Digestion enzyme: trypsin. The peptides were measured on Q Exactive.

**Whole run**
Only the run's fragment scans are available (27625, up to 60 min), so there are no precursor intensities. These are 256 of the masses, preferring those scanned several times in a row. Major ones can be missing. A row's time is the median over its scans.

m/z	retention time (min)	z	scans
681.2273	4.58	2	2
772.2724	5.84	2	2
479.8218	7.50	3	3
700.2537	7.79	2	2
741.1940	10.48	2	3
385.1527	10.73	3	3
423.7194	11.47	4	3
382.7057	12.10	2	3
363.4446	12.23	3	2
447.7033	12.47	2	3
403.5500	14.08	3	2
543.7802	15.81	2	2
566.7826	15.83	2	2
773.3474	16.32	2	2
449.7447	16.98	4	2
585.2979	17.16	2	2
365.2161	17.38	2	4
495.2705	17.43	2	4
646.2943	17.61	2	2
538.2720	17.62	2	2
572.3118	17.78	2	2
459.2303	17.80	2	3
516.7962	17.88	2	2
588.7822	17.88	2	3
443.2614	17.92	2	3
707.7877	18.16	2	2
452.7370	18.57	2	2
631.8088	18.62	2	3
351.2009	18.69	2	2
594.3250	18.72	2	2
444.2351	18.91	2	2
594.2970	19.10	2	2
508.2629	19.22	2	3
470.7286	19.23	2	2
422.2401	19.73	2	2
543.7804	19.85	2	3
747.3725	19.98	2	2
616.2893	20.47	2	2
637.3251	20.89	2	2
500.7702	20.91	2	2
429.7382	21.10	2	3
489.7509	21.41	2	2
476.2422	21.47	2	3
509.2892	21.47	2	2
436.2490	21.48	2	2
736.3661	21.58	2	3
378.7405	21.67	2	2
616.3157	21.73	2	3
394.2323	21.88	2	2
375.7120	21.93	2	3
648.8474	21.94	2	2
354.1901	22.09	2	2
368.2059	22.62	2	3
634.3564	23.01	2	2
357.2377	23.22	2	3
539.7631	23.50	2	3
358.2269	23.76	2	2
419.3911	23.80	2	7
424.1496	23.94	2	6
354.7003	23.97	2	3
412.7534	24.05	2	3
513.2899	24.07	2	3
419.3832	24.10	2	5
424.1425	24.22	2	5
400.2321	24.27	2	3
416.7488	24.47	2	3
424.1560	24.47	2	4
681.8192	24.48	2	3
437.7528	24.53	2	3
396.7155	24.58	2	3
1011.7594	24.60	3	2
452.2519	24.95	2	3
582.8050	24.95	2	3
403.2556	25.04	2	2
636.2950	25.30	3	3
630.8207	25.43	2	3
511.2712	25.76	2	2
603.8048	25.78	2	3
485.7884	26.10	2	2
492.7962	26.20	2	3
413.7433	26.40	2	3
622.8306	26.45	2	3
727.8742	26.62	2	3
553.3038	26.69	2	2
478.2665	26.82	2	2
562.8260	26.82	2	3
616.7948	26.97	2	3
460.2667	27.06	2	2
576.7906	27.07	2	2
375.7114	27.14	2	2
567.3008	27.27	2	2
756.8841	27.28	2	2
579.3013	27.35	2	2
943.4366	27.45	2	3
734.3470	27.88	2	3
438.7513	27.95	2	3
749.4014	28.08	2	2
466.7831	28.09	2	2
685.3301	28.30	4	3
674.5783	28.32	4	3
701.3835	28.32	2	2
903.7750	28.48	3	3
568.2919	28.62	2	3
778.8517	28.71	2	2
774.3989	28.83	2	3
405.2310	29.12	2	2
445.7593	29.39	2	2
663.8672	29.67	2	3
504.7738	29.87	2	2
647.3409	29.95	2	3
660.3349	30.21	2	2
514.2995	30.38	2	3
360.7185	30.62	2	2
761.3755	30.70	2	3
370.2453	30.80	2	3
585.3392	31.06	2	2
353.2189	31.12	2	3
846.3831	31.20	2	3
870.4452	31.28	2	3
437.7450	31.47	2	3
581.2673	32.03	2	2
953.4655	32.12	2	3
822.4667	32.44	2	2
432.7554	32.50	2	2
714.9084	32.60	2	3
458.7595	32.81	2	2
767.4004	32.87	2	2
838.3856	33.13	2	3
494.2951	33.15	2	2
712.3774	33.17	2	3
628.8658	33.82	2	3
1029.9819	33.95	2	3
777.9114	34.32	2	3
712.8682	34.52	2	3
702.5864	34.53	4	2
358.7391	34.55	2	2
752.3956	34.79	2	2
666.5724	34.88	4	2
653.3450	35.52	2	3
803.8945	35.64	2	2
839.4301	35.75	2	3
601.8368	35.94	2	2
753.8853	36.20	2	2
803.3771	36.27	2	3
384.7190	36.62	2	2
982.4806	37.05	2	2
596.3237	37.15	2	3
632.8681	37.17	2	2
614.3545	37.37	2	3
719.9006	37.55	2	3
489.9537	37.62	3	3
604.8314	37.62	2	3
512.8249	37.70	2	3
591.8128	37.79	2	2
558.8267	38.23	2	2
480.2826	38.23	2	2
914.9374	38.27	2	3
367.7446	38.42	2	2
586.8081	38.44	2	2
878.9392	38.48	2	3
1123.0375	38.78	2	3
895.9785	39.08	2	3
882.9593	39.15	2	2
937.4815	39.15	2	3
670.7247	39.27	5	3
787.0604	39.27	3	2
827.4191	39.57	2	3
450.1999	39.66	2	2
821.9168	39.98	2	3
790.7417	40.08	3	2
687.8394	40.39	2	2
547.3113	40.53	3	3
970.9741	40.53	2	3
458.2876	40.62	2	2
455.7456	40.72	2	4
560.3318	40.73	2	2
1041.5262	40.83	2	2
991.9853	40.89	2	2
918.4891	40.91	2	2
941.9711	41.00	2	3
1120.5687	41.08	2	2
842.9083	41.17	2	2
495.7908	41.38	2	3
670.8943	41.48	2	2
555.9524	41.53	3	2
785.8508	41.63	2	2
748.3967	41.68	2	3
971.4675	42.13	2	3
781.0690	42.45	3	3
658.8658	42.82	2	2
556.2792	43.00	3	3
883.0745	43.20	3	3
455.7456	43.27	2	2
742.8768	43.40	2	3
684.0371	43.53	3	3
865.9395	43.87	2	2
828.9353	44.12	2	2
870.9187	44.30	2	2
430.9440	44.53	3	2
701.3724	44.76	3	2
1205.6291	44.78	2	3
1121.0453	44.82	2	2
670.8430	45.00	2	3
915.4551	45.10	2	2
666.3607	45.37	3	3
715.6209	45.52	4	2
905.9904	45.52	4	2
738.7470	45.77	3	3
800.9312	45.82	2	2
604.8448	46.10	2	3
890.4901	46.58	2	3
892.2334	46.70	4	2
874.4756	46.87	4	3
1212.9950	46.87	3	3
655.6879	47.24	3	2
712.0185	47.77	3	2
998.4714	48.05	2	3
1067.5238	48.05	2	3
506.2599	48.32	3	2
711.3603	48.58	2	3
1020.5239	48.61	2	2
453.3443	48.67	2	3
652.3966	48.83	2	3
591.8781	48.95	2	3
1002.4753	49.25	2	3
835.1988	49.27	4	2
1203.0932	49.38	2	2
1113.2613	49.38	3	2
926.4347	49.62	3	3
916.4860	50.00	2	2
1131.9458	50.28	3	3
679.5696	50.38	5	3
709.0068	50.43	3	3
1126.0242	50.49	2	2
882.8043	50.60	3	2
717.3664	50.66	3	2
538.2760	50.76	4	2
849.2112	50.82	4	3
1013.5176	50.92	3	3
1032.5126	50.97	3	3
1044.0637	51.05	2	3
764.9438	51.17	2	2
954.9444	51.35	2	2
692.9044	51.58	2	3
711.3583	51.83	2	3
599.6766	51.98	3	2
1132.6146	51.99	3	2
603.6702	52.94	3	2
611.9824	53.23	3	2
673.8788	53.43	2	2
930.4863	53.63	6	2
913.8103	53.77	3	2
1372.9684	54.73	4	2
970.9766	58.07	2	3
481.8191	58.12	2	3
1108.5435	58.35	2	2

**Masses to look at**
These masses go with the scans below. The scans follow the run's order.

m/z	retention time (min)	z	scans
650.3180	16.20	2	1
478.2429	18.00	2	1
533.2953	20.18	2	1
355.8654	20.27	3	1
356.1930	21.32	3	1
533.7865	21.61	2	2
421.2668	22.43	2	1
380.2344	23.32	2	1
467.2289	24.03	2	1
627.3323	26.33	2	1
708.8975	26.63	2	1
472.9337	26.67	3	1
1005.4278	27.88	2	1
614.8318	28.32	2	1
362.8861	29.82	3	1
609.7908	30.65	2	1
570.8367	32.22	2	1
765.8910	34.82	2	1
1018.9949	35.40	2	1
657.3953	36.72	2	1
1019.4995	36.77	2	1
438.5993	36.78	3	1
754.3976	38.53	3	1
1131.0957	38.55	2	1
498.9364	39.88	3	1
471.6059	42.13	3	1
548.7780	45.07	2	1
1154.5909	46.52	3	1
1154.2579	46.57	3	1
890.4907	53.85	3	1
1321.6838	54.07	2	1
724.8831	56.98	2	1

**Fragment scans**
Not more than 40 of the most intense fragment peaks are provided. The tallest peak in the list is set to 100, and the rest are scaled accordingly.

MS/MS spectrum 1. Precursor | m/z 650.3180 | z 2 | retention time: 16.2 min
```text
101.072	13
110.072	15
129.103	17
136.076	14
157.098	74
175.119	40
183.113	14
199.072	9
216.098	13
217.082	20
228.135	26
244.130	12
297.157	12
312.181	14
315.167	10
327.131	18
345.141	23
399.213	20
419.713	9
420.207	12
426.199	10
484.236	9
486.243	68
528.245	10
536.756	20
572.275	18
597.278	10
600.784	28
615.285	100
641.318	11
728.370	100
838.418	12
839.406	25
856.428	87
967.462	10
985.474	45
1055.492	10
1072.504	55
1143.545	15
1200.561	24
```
Possible identities: unassigned

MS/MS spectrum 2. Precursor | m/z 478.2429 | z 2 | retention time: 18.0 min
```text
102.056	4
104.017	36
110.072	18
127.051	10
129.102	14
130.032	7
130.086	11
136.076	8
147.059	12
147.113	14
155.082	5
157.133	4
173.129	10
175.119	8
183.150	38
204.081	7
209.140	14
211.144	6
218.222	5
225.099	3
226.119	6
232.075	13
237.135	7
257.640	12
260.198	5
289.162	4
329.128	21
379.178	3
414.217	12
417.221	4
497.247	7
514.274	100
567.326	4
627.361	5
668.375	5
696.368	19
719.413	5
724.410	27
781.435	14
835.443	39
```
Possible identities:
#1 C[Propionamide]GPIPQGGR [0.99]
Marked peaks: 175.119 = y1+ +R, 289.162 = y3+ +GG, 417.221 = y4+ +Q, 514.274 = y5+ +P, 257.640 = y5++, 627.361 = y6+ +I, 724.410 = y7+ +P, 781.435 = y8+ +G, 232.075 = b2+ +C[Propionamide]G, 329.128 = b3+ +P, 497.247 = y5-NH3+, 147.059 = a1+, 204.081 = a2+, 155.082 = internal-GP, 183.150 = internal-PI-CO, 211.144 = internal-PI, 226.119 = internal-PQ

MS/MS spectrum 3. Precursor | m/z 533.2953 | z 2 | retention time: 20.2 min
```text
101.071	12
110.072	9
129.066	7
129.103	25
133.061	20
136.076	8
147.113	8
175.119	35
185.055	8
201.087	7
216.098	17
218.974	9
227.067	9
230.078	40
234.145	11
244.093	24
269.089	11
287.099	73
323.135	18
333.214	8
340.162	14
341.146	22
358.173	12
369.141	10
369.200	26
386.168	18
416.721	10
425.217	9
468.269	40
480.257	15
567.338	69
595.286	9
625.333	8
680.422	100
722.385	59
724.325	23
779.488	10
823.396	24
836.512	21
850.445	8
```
Possible identities:
#1 DNGVIVVGHR [0.99]
Marked peaks: 175.119 = y1+ +R, 369.200 = y3+ +GH, 468.269 = y4+ +V, 567.338 = y5+ +V, 680.422 = y6+ +I, 779.488 = y7+ +V, 836.512 = y8+ +G, 230.078 = b2+ +DN, 287.099 = b3+ +G, 386.168 = b4+ +V, 269.089 = b3-H2O+, 369.141 = b4-NH3+, 358.173 = a4+, 110.072 = H immonium
Further peaks fit a co-eluting peptide: TNQPSLYSR [z=2] - 216.098 = b2+, 425.217 = y3+, 625.333 = y5+, 722.385 = y6+, 850.445 = y7+

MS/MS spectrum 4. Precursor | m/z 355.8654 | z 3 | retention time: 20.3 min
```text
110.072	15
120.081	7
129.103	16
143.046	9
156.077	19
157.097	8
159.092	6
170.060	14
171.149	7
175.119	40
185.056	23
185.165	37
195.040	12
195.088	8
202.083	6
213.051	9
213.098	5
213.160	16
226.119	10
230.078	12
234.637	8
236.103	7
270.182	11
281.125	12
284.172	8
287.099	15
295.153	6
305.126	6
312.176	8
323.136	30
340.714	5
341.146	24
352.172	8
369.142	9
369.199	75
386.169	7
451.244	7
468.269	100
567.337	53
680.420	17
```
The same neutral mass as scan 3, at another charge and at about the same time. The peaks in common include that scan's b2+, b3+, b4+, y1+, y3+, y4+, y5+ and y6+.
Possible identities:
#1 DNGVIVVGHR [0.99]
Marked peaks: 175.119 = y1+ +R, 312.176 = y2+ +H, 369.199 = y3+ +G, 468.269 = y4+ +V, 234.637 = y4++, 567.337 = y5+ +V, 284.172 = y5++, 680.420 = y6+ +I, 340.714 = y6++, 230.078 = b2+ +DN, 287.099 = b3+ +G, 386.169 = b4+ +V, 295.153 = y2-NH3+, 352.172 = y3-NH3+, 451.244 = y4-NH3+, 213.051 = b2-NH3+, 369.142 = b4-NH3+, 202.083 = a2+, 129.103 = internal-GV-CO, 157.097 = internal-GV, 185.165 = internal-VI-CO, 195.088 = internal-GH, 213.160 = internal-VI, 270.182 = internal-GVI, 110.072 = H immonium

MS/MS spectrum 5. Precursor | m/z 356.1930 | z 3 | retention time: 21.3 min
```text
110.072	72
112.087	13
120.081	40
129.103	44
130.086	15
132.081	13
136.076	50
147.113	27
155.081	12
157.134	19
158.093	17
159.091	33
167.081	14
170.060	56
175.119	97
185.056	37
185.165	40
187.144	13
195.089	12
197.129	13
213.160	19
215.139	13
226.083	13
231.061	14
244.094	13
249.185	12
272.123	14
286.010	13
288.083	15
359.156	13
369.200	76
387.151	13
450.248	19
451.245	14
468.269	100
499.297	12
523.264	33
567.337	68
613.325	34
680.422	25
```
Compared with scan 3, this peptide measures about 0.98 Da heavier. Shared peaks include scan 3's y1+, y3+, y4+, y5+ and y6+. Moved by the same mass: that scan's b2+ to 231.061, b3+ to 288.083, b4+ to 387.151.
Possible identities:
#1 DN[Deamidated]GVIVVGHR [0.95]
Marked peaks: 175.119 = y1+ +R, 369.200 = y3+ +GH, 468.269 = y4+ +V, 567.337 = y5+ +V, 680.422 = y6+ +I, 231.061 = b2+ +DN[Deamidated], 288.083 = b3+ +G, 387.151 = b4+ +V, 158.093 = y1-NH3+, 451.245 = y4-NH3+, 359.156 = a4+, 185.165 = internal-VI-CO, 195.089 = internal-GH, 213.160 = internal-VI, 272.123 = internal-N[Deamidated]GV, 110.072 = H immonium, 112.087 = R-NH3 immonium

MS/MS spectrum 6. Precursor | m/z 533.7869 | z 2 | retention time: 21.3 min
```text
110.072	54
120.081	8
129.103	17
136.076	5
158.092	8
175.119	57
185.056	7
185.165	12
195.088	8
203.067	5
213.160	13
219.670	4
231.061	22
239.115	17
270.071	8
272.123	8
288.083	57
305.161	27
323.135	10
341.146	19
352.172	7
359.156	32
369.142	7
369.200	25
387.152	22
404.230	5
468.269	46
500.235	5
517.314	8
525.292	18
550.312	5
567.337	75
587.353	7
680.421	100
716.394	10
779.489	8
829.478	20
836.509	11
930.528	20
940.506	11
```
Same neutral mass as scan 5, in a different charge state and at about the same time. The peaks in common include scan 5's b2+, b3+, b4+, y1+, y3+, y4+, y5+ and y6+.
Possible identities:
#1 DN[Deamidated]GVIVVGHR [0.98]
Marked peaks: 175.119 = y1+ +R, 369.200 = y3+ +GH, 468.269 = y4+ +V, 567.337 = y5+ +V, 680.421 = y6+ +I, 779.489 = y7+ +V, 836.509 = y8+ +G, 231.061 = b2+ +DN[Deamidated], 288.083 = b3+ +G, 387.152 = b4+ +V, 500.235 = b5+ +I, 158.092 = y1-NH3+, 352.172 = y3-NH3+, 550.312 = y5-NH3+, 270.071 = b3-H2O+, 369.142 = b4-H2O+, 203.067 = a2+, 359.156 = a4+, 185.165 = internal-VI-CO, 195.088 = internal-GH, 213.160 = internal-VI, 272.123 = internal-N[Deamidated]GV, 110.072 = H immonium

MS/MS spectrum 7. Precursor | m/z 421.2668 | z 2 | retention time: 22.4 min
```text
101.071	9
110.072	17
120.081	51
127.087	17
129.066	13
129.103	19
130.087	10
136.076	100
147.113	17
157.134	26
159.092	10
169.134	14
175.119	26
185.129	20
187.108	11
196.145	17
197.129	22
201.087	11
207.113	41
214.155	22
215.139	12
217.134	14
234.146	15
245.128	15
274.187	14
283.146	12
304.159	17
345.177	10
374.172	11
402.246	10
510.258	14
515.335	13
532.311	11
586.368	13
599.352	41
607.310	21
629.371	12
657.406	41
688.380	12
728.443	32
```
Possible identities:
#1 LAAAIVQR [0.99]
Marked peaks: 175.119 = y1+ +R, 402.246 = y3+ +VQ, 515.335 = y4+ +I, 586.368 = y5+ +A, 657.406 = y6+ +A, 728.443 = y7+ +A, 185.129 = b2+ +LA, 157.134 = a2+, 101.071 = Q immonium

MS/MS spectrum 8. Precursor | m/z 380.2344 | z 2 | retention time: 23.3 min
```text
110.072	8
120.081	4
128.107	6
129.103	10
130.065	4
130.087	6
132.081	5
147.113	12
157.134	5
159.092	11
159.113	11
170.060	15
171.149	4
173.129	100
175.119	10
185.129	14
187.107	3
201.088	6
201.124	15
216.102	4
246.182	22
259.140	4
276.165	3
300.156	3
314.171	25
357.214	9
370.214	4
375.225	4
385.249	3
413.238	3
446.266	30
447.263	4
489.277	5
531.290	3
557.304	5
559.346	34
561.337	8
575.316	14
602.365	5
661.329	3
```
Possible identities:
#1 TVALEVK [0.45]
#2 SLLADLK [0.05]
#3 SIIADLK [0.05]
#4 something else [0.45]
Marked peaks, taking the likeliest candidate: 147.113 = y1+ +K, 246.182 = y2+ +V, 375.225 = y3+ +E, 559.346 = y5+ +AL, 201.124 = b2+ +TV, 385.249 = b4+ +AL, 129.103 = y1-H2O+, 130.087 = y1-NH3+, 357.214 = y3-H2O+, 173.129 = a2+, 157.134 = internal-AL-CO, 185.129 = internal-AL, 314.171 = internal-ALE, 413.238 = internal-VALE

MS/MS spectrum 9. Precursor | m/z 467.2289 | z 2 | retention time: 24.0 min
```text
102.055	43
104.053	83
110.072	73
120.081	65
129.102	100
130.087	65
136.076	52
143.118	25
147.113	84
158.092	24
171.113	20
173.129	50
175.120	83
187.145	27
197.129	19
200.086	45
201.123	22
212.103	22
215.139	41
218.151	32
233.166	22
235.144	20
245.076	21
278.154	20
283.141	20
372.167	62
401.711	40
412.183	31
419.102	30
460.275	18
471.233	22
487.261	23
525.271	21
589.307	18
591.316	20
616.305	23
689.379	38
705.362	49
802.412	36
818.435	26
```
Possible identities:
#1 MPNAELMK [0.90]
Marked peaks: 147.113 = y1+ +K, 278.154 = y2+ +M, 591.316 = y5+ +AEL, 705.362 = y6+ +N, 802.412 = y7+ +P, 401.711 = y7++, 129.102 = y1-H2O+, 130.087 = y1-NH3+, 283.141 = internal-PNA, 412.183 = internal-PNAE, 525.271 = internal-PNAEL, 102.055 = E immonium, 104.053 = M immonium

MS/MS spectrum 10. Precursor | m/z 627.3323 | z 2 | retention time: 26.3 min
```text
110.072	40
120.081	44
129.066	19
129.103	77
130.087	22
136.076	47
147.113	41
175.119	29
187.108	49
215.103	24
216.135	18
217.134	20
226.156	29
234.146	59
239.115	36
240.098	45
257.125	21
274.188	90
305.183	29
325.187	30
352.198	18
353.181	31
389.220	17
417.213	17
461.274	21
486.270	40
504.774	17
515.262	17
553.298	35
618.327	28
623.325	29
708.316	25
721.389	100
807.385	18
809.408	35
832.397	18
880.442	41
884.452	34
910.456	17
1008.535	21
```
Possible identities:
#1 QQIYPYGVASK [0.99]
Marked peaks: 147.113 = y1+ +K, 234.146 = y2+ +S, 305.183 = y3+ +A, 461.274 = y5+ +GV, 721.389 = y7+ +PY, 884.452 = y8+ +Y, 257.125 = b2+ +QQ, 129.103 = y1-H2O+, 130.087 = y1-NH3+, 216.135 = y2-H2O+, 239.115 = b2-H2O+, 240.098 = b2-NH3+, 352.198 = b3-H2O+, 353.181 = b3-NH3+, 515.262 = b4-H2O+, 832.397 = b7-H2O+, 618.327 = parent-H2O++, 417.213 = internal-PYGV, 136.076 = Y immonium
Further peaks fit a co-eluting peptide: DVETWHPDVR [z=2] - 175.119 = y1+, 215.103 = b2+, 274.188 = y2+, 486.270 = y4+, 623.325 = y5+, 809.408 = y6+, 910.456 = y7+

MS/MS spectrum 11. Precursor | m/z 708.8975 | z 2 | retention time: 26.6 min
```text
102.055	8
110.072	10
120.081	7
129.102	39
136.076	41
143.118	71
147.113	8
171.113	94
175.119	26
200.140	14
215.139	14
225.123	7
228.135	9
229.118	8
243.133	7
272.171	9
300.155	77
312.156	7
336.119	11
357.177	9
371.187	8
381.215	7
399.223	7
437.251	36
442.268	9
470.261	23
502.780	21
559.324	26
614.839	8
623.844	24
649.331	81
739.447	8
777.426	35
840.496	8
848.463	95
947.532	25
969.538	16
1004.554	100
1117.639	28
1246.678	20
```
Possible identities:
#1 AVELGVAKPDVYR [0.99]
Marked peaks: 175.119 = y1+ +R, 437.251 = y3+ +VY, 649.331 = y5+ +PD, 777.426 = y6+ +K, 848.463 = y7+ +A, 947.532 = y8+ +V, 1004.554 = y9+ +G, 502.780 = y9++, 1117.639 = y10+ +L, 559.324 = y10++, 1246.678 = y11+ +E, 623.844 = y11++, 171.113 = b2+ +AV, 300.155 = b3+ +E, 470.261 = b5+ +LG, 614.839 = y11-H2O++, 143.118 = a2+, 442.268 = a5+, 200.140 = internal-AK, 215.139 = internal-EL-CO, 225.123 = internal-EL-H2O, 228.135 = internal-GVA, 229.118 = internal-VE, 243.133 = internal-EL, 312.156 = internal-PDV, 399.223 = internal-VELG, 102.055 = E immonium, 136.076 = Y immonium

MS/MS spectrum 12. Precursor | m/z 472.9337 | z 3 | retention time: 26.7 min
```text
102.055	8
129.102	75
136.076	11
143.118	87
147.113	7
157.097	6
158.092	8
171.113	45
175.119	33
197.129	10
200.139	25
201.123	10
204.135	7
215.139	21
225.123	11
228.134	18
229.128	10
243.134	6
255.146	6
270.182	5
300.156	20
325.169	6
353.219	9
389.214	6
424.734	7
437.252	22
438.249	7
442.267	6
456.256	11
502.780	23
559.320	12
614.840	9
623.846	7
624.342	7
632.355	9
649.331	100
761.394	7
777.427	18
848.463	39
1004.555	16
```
The same neutral mass as scan 11, at another charge and at about the same time. Recurring here: that scan's y3+, y5+, y6+, y7+, y9+, y9++, y10++ and y11++.
Possible identities:
#1 AVELGVAKPDVYR [0.99]
Marked peaks: 175.119 = y1+ +R, 437.252 = y3+ +VY, 649.331 = y5+ +PD, 325.169 = y5++, 777.427 = y6+ +K, 389.214 = y6++, 848.463 = y7+ +A, 424.734 = y7++, 1004.555 = y9+ +GV, 502.780 = y9++, 559.320 = y10++ +L, 623.846 = y11++ +E, 171.113 = b2+ +AV, 300.156 = b3+ +E, 158.092 = y1-NH3+, 614.840 = y11-H2O++, 143.118 = a2+, 129.102 = internal-GV-CO, 157.097 = internal-GV, 200.139 = internal-AK, 215.139 = internal-EL-CO, 225.123 = internal-EL-H2O, 228.134 = internal-GVA, 243.134 = internal-EL, 270.182 = internal-LGV, 102.055 = E immonium, 136.076 = Y immonium, 624.342 = y11++ 13C

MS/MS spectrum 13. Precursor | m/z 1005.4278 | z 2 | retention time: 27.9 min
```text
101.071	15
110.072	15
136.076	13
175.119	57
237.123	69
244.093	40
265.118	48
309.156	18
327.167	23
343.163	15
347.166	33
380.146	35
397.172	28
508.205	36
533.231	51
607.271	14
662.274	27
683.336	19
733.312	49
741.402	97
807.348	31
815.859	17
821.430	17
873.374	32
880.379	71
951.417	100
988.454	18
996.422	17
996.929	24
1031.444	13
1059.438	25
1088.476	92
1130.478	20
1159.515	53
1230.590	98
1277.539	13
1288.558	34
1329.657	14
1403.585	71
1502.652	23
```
Possible identities:
#1 TYDQVDEAHAFAEGEGDR [0.99]
Marked peaks: 175.119 = y1+ +R, 347.166 = y3+ +GD, 533.231 = y5+ +GE, 662.274 = y6+ +E, 733.312 = y7+ +A, 880.379 = y8+ +F, 951.417 = y9+ +A, 1088.476 = y10+ +H, 1159.515 = y11+ +A, 1288.558 = y12+ +E, 1403.585 = y13+ +D, 1502.652 = y14+ +V, 815.859 = y15++ +Q, 873.374 = y16++ +D, 265.118 = b2+ +TY, 380.146 = b3+ +D, 508.205 = b4+ +Q, 607.271 = b5+ +V, 1059.438 = b9+, 1130.478 = b10+ +A, 1277.539 = b11+ +F, 807.348 = y15-NH3++, 237.123 = a2+, 1031.444 = a9+, 996.422 = parent-H2O++, 244.093 = internal-DQ, 343.163 = internal-DQV, 101.071 = Q immonium, 110.072 = H immonium, 136.076 = Y immonium, 996.929 = parent-H2O++ 13C

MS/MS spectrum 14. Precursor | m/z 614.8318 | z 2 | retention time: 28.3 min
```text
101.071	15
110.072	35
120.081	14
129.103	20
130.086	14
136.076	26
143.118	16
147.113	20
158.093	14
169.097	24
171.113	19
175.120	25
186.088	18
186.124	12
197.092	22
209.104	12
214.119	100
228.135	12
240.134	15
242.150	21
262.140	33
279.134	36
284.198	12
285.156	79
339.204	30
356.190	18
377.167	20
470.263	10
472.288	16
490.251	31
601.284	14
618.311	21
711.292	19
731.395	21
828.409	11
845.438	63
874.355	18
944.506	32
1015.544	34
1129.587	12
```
Possible identities:
#1 VNAVNLQLDDK [0.99]
Marked peaks: 147.113 = y1+ +K, 262.140 = y2+ +D, 377.167 = y3+ +D, 490.251 = y4+ +L, 618.311 = y5+ +Q, 731.395 = y6+ +L, 845.438 = y7+ +N, 944.506 = y8+ +V, 1015.544 = y9+ +A, 1129.587 = y10+ +N, 214.119 = b2+ +VN, 285.156 = b3+ +A, 129.103 = y1-H2O+, 130.086 = y1-NH3+, 601.284 = y5-NH3+, 828.409 = y7-NH3+, 197.092 = b2-NH3+, 186.124 = a2+, 143.118 = internal-AV-CO, 158.093 = internal-NA-CO, 171.113 = internal-AV, 186.088 = internal-NA, 228.135 = internal-NL, 242.150 = internal-LQ, 356.190 = internal-NLQ, 470.263 = internal-LQLD, 101.071 = Q immonium

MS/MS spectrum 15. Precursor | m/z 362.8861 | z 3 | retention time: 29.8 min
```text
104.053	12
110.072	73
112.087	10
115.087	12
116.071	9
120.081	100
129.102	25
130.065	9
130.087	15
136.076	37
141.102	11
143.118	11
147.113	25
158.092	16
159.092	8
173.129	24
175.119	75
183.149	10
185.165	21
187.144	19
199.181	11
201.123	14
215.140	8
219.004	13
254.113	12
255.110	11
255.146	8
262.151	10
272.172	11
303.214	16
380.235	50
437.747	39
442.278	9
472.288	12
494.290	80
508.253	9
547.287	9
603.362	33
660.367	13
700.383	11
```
Possible identities:
#1 ILSLLEDKR [0.35]
#2 VLLTLEDKR [0.25]
#3 something else [0.40]
The fragments do not clearly separate these candidates.
Marked peaks, taking the likeliest candidate: 175.119 = y1+ +R, 303.214 = y2+ +K, 547.287 = y4+ +ED, 660.367 = y5+ +L, 158.092 = y1-NH3+, 199.181 = a2+, 112.087 = R-NH3 immonium

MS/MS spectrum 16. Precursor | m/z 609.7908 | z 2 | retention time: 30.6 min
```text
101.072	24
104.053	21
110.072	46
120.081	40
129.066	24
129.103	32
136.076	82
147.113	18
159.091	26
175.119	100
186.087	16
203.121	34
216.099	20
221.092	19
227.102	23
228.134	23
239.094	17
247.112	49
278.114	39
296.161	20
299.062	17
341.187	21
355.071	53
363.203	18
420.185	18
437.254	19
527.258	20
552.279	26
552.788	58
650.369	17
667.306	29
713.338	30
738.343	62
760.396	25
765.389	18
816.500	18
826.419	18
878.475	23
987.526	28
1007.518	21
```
Possible identities:
#1 [Gln->pyro-Glu]-QIAGQADDYVR [0.99]
Marked peaks: 175.119 = y1+ +R, 437.254 = y3+ +YV, 738.343 = y6+ +ADD, 296.161 = b3+ +[Gln->pyro-Glu]-QIA, 552.279 = b6+ +GQA, 667.306 = b7+ +D, 101.072 = Q immonium, 136.076 = Y immonium

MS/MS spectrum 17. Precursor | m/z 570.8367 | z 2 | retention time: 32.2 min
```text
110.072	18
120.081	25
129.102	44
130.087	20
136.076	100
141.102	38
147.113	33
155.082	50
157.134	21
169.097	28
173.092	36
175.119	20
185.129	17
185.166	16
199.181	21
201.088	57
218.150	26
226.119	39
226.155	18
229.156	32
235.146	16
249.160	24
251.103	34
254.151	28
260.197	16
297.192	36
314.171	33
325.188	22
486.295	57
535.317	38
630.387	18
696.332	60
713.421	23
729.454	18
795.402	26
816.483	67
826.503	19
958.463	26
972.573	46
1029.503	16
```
Possible identities:
#1 APGVSVAEIVAK [0.99]
Marked peaks: 147.113 = y1+ +K, 218.150 = y2+ +A, 630.387 = y6+, 729.454 = y7+ +V, 816.483 = y8+ +S, 972.573 = y10+ +GV, 535.317 = y11++ +P, 169.097 = b2+ +AP, 226.119 = b3+ +G, 325.188 = b4+ +V, 129.102 = y1-H2O+, 130.087 = y1-NH3+, 141.102 = a2+, 297.192 = a4+, 254.151 = internal-PGV, 314.171 = internal-AEI
Further peaks fit a co-eluting peptide: LAYVTFESGR [z=2] - 175.119 = y1+, 185.129 = b2+, 696.332 = y6+, 795.402 = y7+, 958.463 = y8+, 1029.503 = y9+

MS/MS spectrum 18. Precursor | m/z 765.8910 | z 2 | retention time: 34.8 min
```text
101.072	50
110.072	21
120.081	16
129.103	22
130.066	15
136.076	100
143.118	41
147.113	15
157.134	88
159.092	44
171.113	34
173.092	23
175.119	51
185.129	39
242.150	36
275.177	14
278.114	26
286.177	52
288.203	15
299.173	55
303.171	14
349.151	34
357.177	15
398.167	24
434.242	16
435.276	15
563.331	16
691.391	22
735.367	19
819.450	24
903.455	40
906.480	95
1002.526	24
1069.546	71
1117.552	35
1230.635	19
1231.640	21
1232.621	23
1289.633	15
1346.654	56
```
Possible identities:
#1 ALGGYYSQQQFLR [0.99]
Marked peaks: 175.119 = y1+ +R, 288.203 = y2+ +L, 435.276 = y3+ +F, 563.331 = y4+ +Q, 691.391 = y5+ +Q, 819.450 = y6+ +Q, 906.480 = y7+ +S, 1069.546 = y8+ +Y, 1232.621 = y9+ +Y, 1289.633 = y10+ +G, 1346.654 = y11+ +G, 185.129 = b2+ +AL, 242.150 = b3+ +G, 299.173 = b4+ +G, 157.134 = a2+, 143.118 = internal-LG-CO, 171.113 = internal-LG, 278.114 = internal-GGY, 101.072 = Q immonium, 120.081 = F immonium, 136.076 = Y immonium

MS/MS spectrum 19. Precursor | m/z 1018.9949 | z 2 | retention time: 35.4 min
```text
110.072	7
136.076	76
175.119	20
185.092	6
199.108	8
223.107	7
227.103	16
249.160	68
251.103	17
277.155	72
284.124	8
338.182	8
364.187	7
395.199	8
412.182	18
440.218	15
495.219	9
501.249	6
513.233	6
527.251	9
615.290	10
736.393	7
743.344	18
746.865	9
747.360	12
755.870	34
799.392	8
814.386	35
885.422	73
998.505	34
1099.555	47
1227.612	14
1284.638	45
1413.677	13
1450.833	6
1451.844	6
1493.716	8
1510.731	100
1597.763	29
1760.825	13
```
Possible identities:
#1 YLYSPEGQTIAAQNYYR [0.99]
Marked peaks: 175.119 = y1+ +R, 338.182 = y2+ +Y, 501.249 = y3+ +Y, 615.290 = y4+ +N, 743.344 = y5+ +Q, 814.386 = y6+ +A, 885.422 = y7+ +A, 998.505 = y8+ +I, 1099.555 = y9+ +T, 1227.612 = y10+ +Q, 1284.638 = y11+ +G, 1413.677 = y12+ +E, 1510.731 = y13+ +P, 755.870 = y13++, 1597.763 = y14+ +S, 799.392 = y14++, 1760.825 = y15+ +Y, 277.155 = b2+ +YL, 440.218 = b3+ +Y, 527.251 = b4+ +S, 1493.716 = y13-NH3+, 746.865 = y13-H2O++, 747.360 = y13-NH3++, 249.160 = a2+, 185.092 = internal-SP, 199.108 = internal-PE-CO, 223.107 = internal-YS-CO, 227.103 = internal-PE, 251.103 = internal-YS, 284.124 = internal-PEG, 364.187 = internal-LYS, 412.182 = internal-PEGQ, 513.233 = internal-PEGQT, 136.076 = Y immonium

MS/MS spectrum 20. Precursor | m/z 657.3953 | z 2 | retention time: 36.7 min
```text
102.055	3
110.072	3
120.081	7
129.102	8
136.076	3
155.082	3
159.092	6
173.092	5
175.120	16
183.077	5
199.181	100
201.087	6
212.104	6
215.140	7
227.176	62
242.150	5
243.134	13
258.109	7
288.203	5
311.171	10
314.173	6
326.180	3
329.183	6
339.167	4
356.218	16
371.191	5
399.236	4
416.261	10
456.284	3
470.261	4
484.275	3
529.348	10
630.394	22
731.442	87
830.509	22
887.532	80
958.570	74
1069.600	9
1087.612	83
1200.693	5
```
Possible identities:
#1 LLEAGVTTIQLR [0.99]
Marked peaks: 175.120 = y1+ +R, 288.203 = y2+ +L, 416.261 = y3+ +Q, 529.348 = y4+ +I, 630.394 = y5+ +T, 731.442 = y6+ +T, 830.509 = y7+ +V, 887.532 = y8+ +G, 958.570 = y9+ +A, 1087.612 = y10+ +E, 1200.693 = y11+ +L, 227.176 = b2+ +LL, 356.218 = b3+ +E, 484.275 = b5+ +AG, 399.236 = y3-NH3+, 1069.600 = y10-H2O+, 199.181 = a2+, 456.284 = a5+, 173.092 = internal-EA-CO, 183.077 = internal-EA-H2O, 201.087 = internal-EA, 215.140 = internal-TI, 242.150 = internal-IQ, 243.134 = internal-LE, 258.109 = internal-EAG, 314.173 = internal-LEA, 329.183 = internal-AGVT, 371.191 = internal-LEAG, 102.055 = E immonium

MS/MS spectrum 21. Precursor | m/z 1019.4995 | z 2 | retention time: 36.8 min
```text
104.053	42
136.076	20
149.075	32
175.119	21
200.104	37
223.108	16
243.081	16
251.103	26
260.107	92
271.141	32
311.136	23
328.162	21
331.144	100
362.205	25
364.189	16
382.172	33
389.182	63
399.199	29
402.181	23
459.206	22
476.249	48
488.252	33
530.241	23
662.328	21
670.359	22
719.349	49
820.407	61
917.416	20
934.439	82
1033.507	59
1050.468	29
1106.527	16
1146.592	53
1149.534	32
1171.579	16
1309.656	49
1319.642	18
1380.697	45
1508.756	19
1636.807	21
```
Possible identities:
#1 MQAAGAQAYLVNTGWNGTGK [0.99]
Marked peaks: 362.205 = y4+, 476.249 = y5+ +N, 662.328 = y6+ +W, 719.349 = y7+ +G, 934.439 = y9+ +NT, 1033.507 = y10+ +V, 1146.592 = y11+ +L, 1309.656 = y12+ +Y, 1380.697 = y13+ +A, 1508.756 = y14+ +Q, 1636.807 = y16+ +GA, 260.107 = b2+ +MQ, 331.144 = b3+ +A, 402.181 = b4+ +A, 459.206 = b5+ +G, 530.241 = b6+ +A, 1319.642 = b13+, 917.416 = y9-NH3+, 243.081 = b2-NH3+, 200.104 = internal-QA, 271.141 = internal-QAA, 328.162 = internal-QAAG, 104.053 = M immonium, 136.076 = Y immonium

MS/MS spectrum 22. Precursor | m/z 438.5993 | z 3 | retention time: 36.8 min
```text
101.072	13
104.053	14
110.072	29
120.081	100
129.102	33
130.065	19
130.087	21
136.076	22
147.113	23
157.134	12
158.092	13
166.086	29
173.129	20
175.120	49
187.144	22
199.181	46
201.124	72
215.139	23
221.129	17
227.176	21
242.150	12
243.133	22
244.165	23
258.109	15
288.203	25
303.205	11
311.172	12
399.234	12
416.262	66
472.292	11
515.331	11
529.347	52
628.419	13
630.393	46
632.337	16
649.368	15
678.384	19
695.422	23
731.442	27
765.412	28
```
The same neutral mass as scan 20, at another charge and at about the same time. Recurring here: scan 20's b2+, y1+, y2+, y3+, y4+, y5+ and y6+.
Possible identities:
#1 LLEAGVTTIQLR [0.99]
Marked peaks: 175.120 = y1+ +R, 288.203 = y2+ +L, 416.262 = y3+ +Q, 529.347 = y4+ +I, 630.393 = y5+ +T, 731.442 = y6+ +T, 227.176 = b2+ +LL, 158.092 = y1-NH3+, 399.234 = y3-NH3+, 199.181 = a2+, 258.109 = internal-EAG, 101.072 = Q immonium

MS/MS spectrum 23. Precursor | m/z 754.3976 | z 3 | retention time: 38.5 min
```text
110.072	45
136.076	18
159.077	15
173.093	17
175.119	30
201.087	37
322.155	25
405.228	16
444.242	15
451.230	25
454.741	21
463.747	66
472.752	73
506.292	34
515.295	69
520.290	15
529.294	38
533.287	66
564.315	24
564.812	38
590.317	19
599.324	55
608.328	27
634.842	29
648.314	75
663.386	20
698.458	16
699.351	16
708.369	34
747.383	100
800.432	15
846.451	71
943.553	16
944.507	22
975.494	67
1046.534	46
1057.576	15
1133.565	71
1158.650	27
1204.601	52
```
Possible identities:
#1 EALHIVHSGIASAEVVDQVMR [0.98]
Marked peaks: 175.119 = y1+ +R, 405.228 = y3+ +VM, 533.287 = y4+ +Q, 648.314 = y5+ +D, 747.383 = y6+ +V, 846.451 = y7+ +V, 975.494 = y8+ +E, 1046.534 = y9+ +A, 1133.565 = y10+ +S, 1204.601 = y11+ +A, 201.087 = b2+ +EA, 451.230 = b4+ +LH, 564.315 = b5+ +I, 663.386 = b6+ +V, 444.242 = b8++ +HS, 472.752 = b9++ +G, 1057.576 = b10+ +I, 529.294 = b10++, 564.812 = b11++ +A, 608.328 = b12++ +S, 708.369 = b14++ +AE, 463.747 = b9-H2O++, 520.290 = b10-H2O++, 599.324 = b12-H2O++, 634.842 = b13-H2O++, 173.093 = a2+, 159.077 = internal-AS, 110.072 = H immonium

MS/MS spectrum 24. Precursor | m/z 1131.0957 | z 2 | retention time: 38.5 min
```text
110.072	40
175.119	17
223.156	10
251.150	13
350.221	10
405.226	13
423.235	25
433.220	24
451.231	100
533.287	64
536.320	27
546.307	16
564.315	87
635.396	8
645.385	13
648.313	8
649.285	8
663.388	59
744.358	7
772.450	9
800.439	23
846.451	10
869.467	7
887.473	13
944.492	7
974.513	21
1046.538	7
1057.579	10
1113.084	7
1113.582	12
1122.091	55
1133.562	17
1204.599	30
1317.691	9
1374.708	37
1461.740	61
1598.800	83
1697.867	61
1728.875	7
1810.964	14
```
Same neutral mass as scan 23, in a different charge state and at about the same time. The peaks in common include scan 23's y1+, y3+, y4+, y5+, y7+, y9+, y10+ and y11+.
Possible identities:
#1 EALHIVHSGIASAEVVDQVMR [0.99]
Marked peaks: 175.119 = y1+ +R, 405.226 = y3+ +VM, 533.287 = y4+ +Q, 648.313 = y5+ +D, 846.451 = y7+ +VV, 1046.538 = y9+ +AE, 1133.562 = y10+ +S, 1204.599 = y11+ +A, 1317.691 = y12+ +I, 1374.708 = y13+ +G, 1461.740 = y14+ +S, 1598.800 = y15+ +H, 1697.867 = y16+ +V, 1810.964 = y17+ +I, 974.513 = y18++ +H, 451.231 = b4+, 564.315 = b5+ +I, 663.388 = b6+ +V, 800.439 = b7+ +H, 887.473 = b8+ +S, 944.492 = b9+ +G, 1057.579 = b10+ +I, 433.220 = b4-H2O+, 546.307 = b5-H2O+, 869.467 = b8-H2O+, 423.235 = a4+, 536.320 = a5+, 772.450 = a7+, 1122.091 = parent-H2O++, 223.156 = internal-LH-CO, 251.150 = internal-LH, 350.221 = internal-HIV, 110.072 = H immonium

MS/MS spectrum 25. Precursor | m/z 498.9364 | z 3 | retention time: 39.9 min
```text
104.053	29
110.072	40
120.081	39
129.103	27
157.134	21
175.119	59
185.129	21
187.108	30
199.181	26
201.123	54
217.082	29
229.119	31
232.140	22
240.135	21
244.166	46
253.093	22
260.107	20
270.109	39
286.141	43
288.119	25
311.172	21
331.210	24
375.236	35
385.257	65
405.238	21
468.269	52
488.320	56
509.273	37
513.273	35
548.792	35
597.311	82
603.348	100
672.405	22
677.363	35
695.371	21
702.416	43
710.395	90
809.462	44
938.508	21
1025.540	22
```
Possible identities:
#1 GDLLASEVIEHVGR [0.99]
Marked peaks: 175.119 = y1+ +R, 232.140 = y2+ +G, 331.210 = y3+ +V, 468.269 = y4+ +H, 597.311 = y5+ +E, 710.395 = y6+ +I, 809.462 = y7+ +V, 405.238 = y7++, 938.508 = y8+ +E, 1025.540 = y9+ +S, 513.273 = y9++, 548.792 = y10++ +A, 286.141 = b3+ +GDL, 270.109 = internal-ASE-H2O, 288.119 = internal-ASE, 110.072 = H immonium
Further peaks fit a co-eluting peptide: VPTPNVSVVDLTVR [z=3] - 375.236 = y3+, 488.320 = y4+, 509.273 = b5+, 603.348 = y5+, 695.371 = b7+, 702.416 = y6+

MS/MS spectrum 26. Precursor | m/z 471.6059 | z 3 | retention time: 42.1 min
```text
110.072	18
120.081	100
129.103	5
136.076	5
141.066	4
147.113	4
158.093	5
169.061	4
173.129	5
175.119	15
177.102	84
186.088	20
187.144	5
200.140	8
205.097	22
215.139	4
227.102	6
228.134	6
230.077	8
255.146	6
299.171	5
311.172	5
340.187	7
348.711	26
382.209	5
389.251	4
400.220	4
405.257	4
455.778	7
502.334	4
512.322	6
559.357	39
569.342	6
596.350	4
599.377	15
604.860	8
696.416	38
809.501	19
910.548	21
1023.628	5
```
Possible identities:
#1 GFANLTLHGLTLR [0.99]
Marked peaks: 175.119 = y1+ +R, 389.251 = y3+ +TL, 502.334 = y4+ +L, 559.357 = y5+ +G, 696.416 = y6+ +H, 348.711 = y6++, 809.501 = y7+ +L, 405.257 = y7++, 910.548 = y8+ +T, 455.778 = y8++, 1023.628 = y9+ +L, 512.322 = y9++, 569.342 = y10++ +N, 604.860 = y11++ +A, 205.097 = b2+ +GF, 158.093 = y1-NH3+, 596.350 = y11-NH3++, 177.102 = a2+, 186.088 = internal-AN, 187.144 = internal-LT-CO, 200.140 = internal-NL-CO, 215.139 = internal-LT, 228.134 = internal-NL, 299.171 = internal-ANL, 400.220 = internal-ANLT, 110.072 = H immonium, 120.081 = F immonium

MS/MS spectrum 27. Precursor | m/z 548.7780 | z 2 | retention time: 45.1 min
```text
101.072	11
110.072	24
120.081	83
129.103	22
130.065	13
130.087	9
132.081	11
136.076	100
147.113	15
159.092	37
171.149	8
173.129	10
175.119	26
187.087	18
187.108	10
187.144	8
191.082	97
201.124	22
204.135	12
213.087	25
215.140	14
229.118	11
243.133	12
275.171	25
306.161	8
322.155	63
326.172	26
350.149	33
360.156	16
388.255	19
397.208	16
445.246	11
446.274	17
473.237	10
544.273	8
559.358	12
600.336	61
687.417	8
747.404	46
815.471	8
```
Possible identities:
#1 YWFPDIAGK [0.99]
Marked peaks: 147.113 = y1+ +K, 204.135 = y2+ +G, 275.171 = y3+ +A, 388.255 = y4+ +I, 600.336 = y6+ +PD, 747.404 = y7+ +F, 350.149 = b2+ +YW, 129.103 = y1-H2O+, 130.087 = y1-NH3+, 187.108 = y2-NH3+, 322.155 = a2+, 201.124 = internal-DI-CO, 213.087 = internal-PD, 229.118 = internal-DI, 326.172 = internal-PDI, 360.156 = internal-FPD, 397.208 = internal-PDIA, 473.237 = internal-FPDI, 120.081 = F immonium, 136.076 = Y immonium, 159.092 = W immonium

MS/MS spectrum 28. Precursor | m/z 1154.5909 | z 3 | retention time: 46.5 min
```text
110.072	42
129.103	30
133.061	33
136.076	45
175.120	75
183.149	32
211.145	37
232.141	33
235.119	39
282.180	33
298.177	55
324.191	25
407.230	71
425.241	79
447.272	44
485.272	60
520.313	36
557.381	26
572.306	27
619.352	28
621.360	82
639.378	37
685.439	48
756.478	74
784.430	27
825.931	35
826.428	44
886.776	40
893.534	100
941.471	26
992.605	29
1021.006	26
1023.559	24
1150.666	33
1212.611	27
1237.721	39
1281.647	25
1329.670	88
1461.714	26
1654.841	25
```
Possible identities:
#1 QIVTLTYPHIGNVGTN[Deamidated]AADEESSAVHAQGLVIR [0.30]
#2 QIVTLTYPHIGN[Deamidated]VGTNAADEESSAVHAQGLVIR [0.25]
#3 Q[Deamidated]IVTLTYPHIGNVGTNAADEESSAVHAQGLVIR [0.20]
#4 QIVTLTYPHIGNVGTNAADEESSAVHAQGLVIR via the M+1 peak [0.05]
Either deamidation, or the instrument picked a heavier isotope.
Marked peaks, taking the likeliest candidate: 175.120 = y1+ +R, 557.381 = y5+, 685.439 = y6+ +Q, 756.478 = y7+ +A, 893.534 = y8+ +H, 447.272 = y8++, 992.605 = y9+ +V, 1150.666 = y11+ +SA, 1237.721 = y12+ +S, 619.352 = y12++, 324.191 = b3-NH3+, 425.241 = b4-NH3+, 639.378 = b6-NH3+, 235.119 = internal-PH, 110.072 = H immonium, 136.076 = Y immonium

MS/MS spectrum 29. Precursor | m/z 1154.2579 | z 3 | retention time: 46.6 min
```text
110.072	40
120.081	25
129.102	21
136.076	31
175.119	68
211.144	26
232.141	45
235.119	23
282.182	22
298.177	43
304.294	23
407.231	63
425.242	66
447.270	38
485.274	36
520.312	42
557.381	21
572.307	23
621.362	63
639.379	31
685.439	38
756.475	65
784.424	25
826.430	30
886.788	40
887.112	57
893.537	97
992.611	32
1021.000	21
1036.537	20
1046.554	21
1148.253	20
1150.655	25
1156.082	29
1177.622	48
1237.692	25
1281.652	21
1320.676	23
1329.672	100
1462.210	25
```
Possible identities:
#1 QIVTLTYPHIGNVGTNAADEESSAVHAQGLVIR [0.90]
Marked peaks: 175.119 = y1+ +R, 557.381 = y5+, 685.439 = y6+ +Q, 756.475 = y7+ +A, 893.537 = y8+ +H, 447.270 = y8++, 992.611 = y9+ +V, 1150.655 = y11+ +SA, 1237.692 = y12+ +S, 1156.082 = b22++, 425.242 = b4-NH3+, 639.379 = b6-NH3+, 1036.537 = b9-NH3+, 1320.676 = b12-NH3+, 1148.253 = parent-H2O+++, 235.119 = internal-PH, 110.072 = H immonium, 136.076 = Y immonium

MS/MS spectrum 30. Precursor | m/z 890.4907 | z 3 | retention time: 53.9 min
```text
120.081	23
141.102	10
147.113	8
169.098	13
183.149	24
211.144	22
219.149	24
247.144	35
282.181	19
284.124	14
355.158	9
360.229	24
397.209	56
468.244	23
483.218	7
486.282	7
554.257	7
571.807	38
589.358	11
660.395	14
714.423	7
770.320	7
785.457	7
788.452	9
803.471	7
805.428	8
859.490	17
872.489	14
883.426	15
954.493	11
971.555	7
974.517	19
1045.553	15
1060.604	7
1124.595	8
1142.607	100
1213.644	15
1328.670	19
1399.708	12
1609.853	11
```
Possible identities:
#1 FVLLTSAASVAPLADAPADAQASELLK [0.99]
Marked peaks: 147.113 = y1+ +K, 589.358 = y5+, 660.395 = y6+ +A, 788.452 = y7+ +Q, 859.490 = y8+ +A, 974.517 = y9+ +D, 1045.553 = y10+ +A, 1142.607 = y11+ +P, 571.807 = y11++, 1213.644 = y12+ +A, 1328.670 = y13+ +D, 1399.708 = y14+ +A, 1609.853 = y16+ +PL, 805.428 = y16++, 247.144 = b2+ +FV, 360.229 = b3+ +L, 803.471 = b8+, 1060.604 = b11+ +SVA, 1124.595 = y11-H2O+, 714.423 = b7-H2O+, 785.457 = b8-H2O+, 872.489 = b9-H2O+, 971.555 = b10-H2O+, 219.149 = a2+, 141.102 = internal-AP-CO, 169.098 = internal-AP, 183.149 = internal-PL-CO, 211.144 = internal-PL, 282.181 = internal-APL, 284.124 = internal-DAP, 397.209 = internal-PLAD, 468.244 = internal-PLADA, 483.218 = internal-PADAQ, 554.257 = internal-PADAQA, 120.081 = F immonium

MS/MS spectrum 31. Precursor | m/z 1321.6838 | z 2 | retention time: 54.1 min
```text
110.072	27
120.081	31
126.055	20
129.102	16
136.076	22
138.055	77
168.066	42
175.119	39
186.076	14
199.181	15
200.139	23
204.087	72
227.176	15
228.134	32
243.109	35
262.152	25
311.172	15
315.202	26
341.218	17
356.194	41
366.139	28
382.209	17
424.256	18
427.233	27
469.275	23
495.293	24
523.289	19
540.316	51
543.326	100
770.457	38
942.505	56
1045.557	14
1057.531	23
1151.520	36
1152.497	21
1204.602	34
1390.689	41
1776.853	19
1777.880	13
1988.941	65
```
Possible identities:
#1 LIGGQLAPDSGEIWFDGDNIPALSR via the M+1 peak [0.65]
#2 LIGGQALPDSGEIWFDGDNIPALSR via the M+1 peak [0.20]
These differ by one swap of neighbours.
Marked peaks, taking the likeliest candidate: 175.119 = y1+ +R, 262.152 = y2+ +S, 543.326 = y5+ +PAL, 770.457 = y7+ +NI, 942.505 = y9+ +GD, 1057.531 = y10+ +D, 1204.602 = y11+ +F, 1390.689 = y12+ +W, 1776.853 = y16+, 1988.941 = y18+ +PD, 227.176 = b2+ +LI, 341.218 = b4+ +GG, 469.275 = b5+ +Q, 199.181 = a2+, 200.139 = internal-NI-CO, 228.134 = internal-NI, 243.109 = internal-GGQ, 356.194 = internal-IGGQ, 120.081 = F immonium

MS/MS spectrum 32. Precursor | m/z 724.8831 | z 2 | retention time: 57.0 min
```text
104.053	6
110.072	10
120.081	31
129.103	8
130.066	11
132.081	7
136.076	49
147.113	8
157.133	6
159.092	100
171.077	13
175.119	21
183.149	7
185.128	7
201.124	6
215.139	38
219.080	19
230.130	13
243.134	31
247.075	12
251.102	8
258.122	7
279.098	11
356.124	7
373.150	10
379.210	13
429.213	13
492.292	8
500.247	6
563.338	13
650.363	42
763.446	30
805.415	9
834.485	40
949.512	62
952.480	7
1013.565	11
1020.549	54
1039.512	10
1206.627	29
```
Possible identities:
#1 LEWADALSALGFR [0.99]
Marked peaks: 175.119 = y1+ +R, 379.210 = y3+ +GF, 492.292 = y4+ +L, 650.363 = y6+ +SA, 763.446 = y7+ +L, 834.485 = y8+ +A, 949.512 = y9+ +D, 1020.549 = y10+ +A, 1206.627 = y11+ +W, 243.134 = b2+ +LE, 429.213 = b3+ +W, 500.247 = b4+ +A, 215.139 = a2+, 157.133 = internal-AL-CO, 185.128 = internal-AL, 201.124 = internal-LS, 230.130 = internal-WA-CO, 258.122 = internal-WA, 373.150 = internal-WAD, 120.081 = F immonium, 159.092 = W immonium

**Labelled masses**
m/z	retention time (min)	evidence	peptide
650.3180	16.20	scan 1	unlabelled
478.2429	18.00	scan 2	C[Propionamide]GPIPQGGR
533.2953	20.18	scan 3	DNGVIVVGHR
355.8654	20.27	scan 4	DNGVIVVGHR
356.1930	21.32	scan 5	DN[Deamidated]GVIVVGHR
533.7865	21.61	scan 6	DN[Deamidated]GVIVVGHR
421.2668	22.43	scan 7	LAAAIVQR
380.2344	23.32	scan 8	TVALEVK (only a guess)
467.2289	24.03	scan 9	MPNAELMK
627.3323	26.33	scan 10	QQIYPYGVASK
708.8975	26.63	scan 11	AVELGVAKPDVYR
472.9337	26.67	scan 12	AVELGVAKPDVYR
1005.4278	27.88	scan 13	TYDQVDEAHAFAEGEGDR
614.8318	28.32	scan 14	VNAVNLQLDDK
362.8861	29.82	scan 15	ILSLLEDKR (only a guess)
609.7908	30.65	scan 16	[Gln->pyro-Glu]-QIAGQADDYVR
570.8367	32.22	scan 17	APGVSVAEIVAK
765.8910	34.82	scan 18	ALGGYYSQQQFLR
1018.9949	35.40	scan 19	YLYSPEGQTIAAQNYYR
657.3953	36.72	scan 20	LLEAGVTTIQLR
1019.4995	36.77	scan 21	MQAAGAQAYLVNTGWNGTGK
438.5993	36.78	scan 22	LLEAGVTTIQLR
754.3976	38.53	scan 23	EALHIVHSGIASAEVVDQVMR
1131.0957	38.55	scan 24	EALHIVHSGIASAEVVDQVMR
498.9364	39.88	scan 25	GDLLASEVIEHVGR
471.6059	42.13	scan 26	GFANLTLHGLTLR
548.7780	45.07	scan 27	YWFPDIAGK
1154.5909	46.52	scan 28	QIVTLTYPHIGNVGTN[Deamidated]AADEESSAVHAQGLVIR (uncertain)
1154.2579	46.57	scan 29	QIVTLTYPHIGNVGTNAADEESSAVHAQGLVIR
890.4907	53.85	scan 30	FVLLTSAASVAPLADAPADAQASELLK
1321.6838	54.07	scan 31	LIGGQLAPDSGEIWFDGDNIPALSR via the M+1 peak (uncertain)
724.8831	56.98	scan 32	LEWADALSALGFR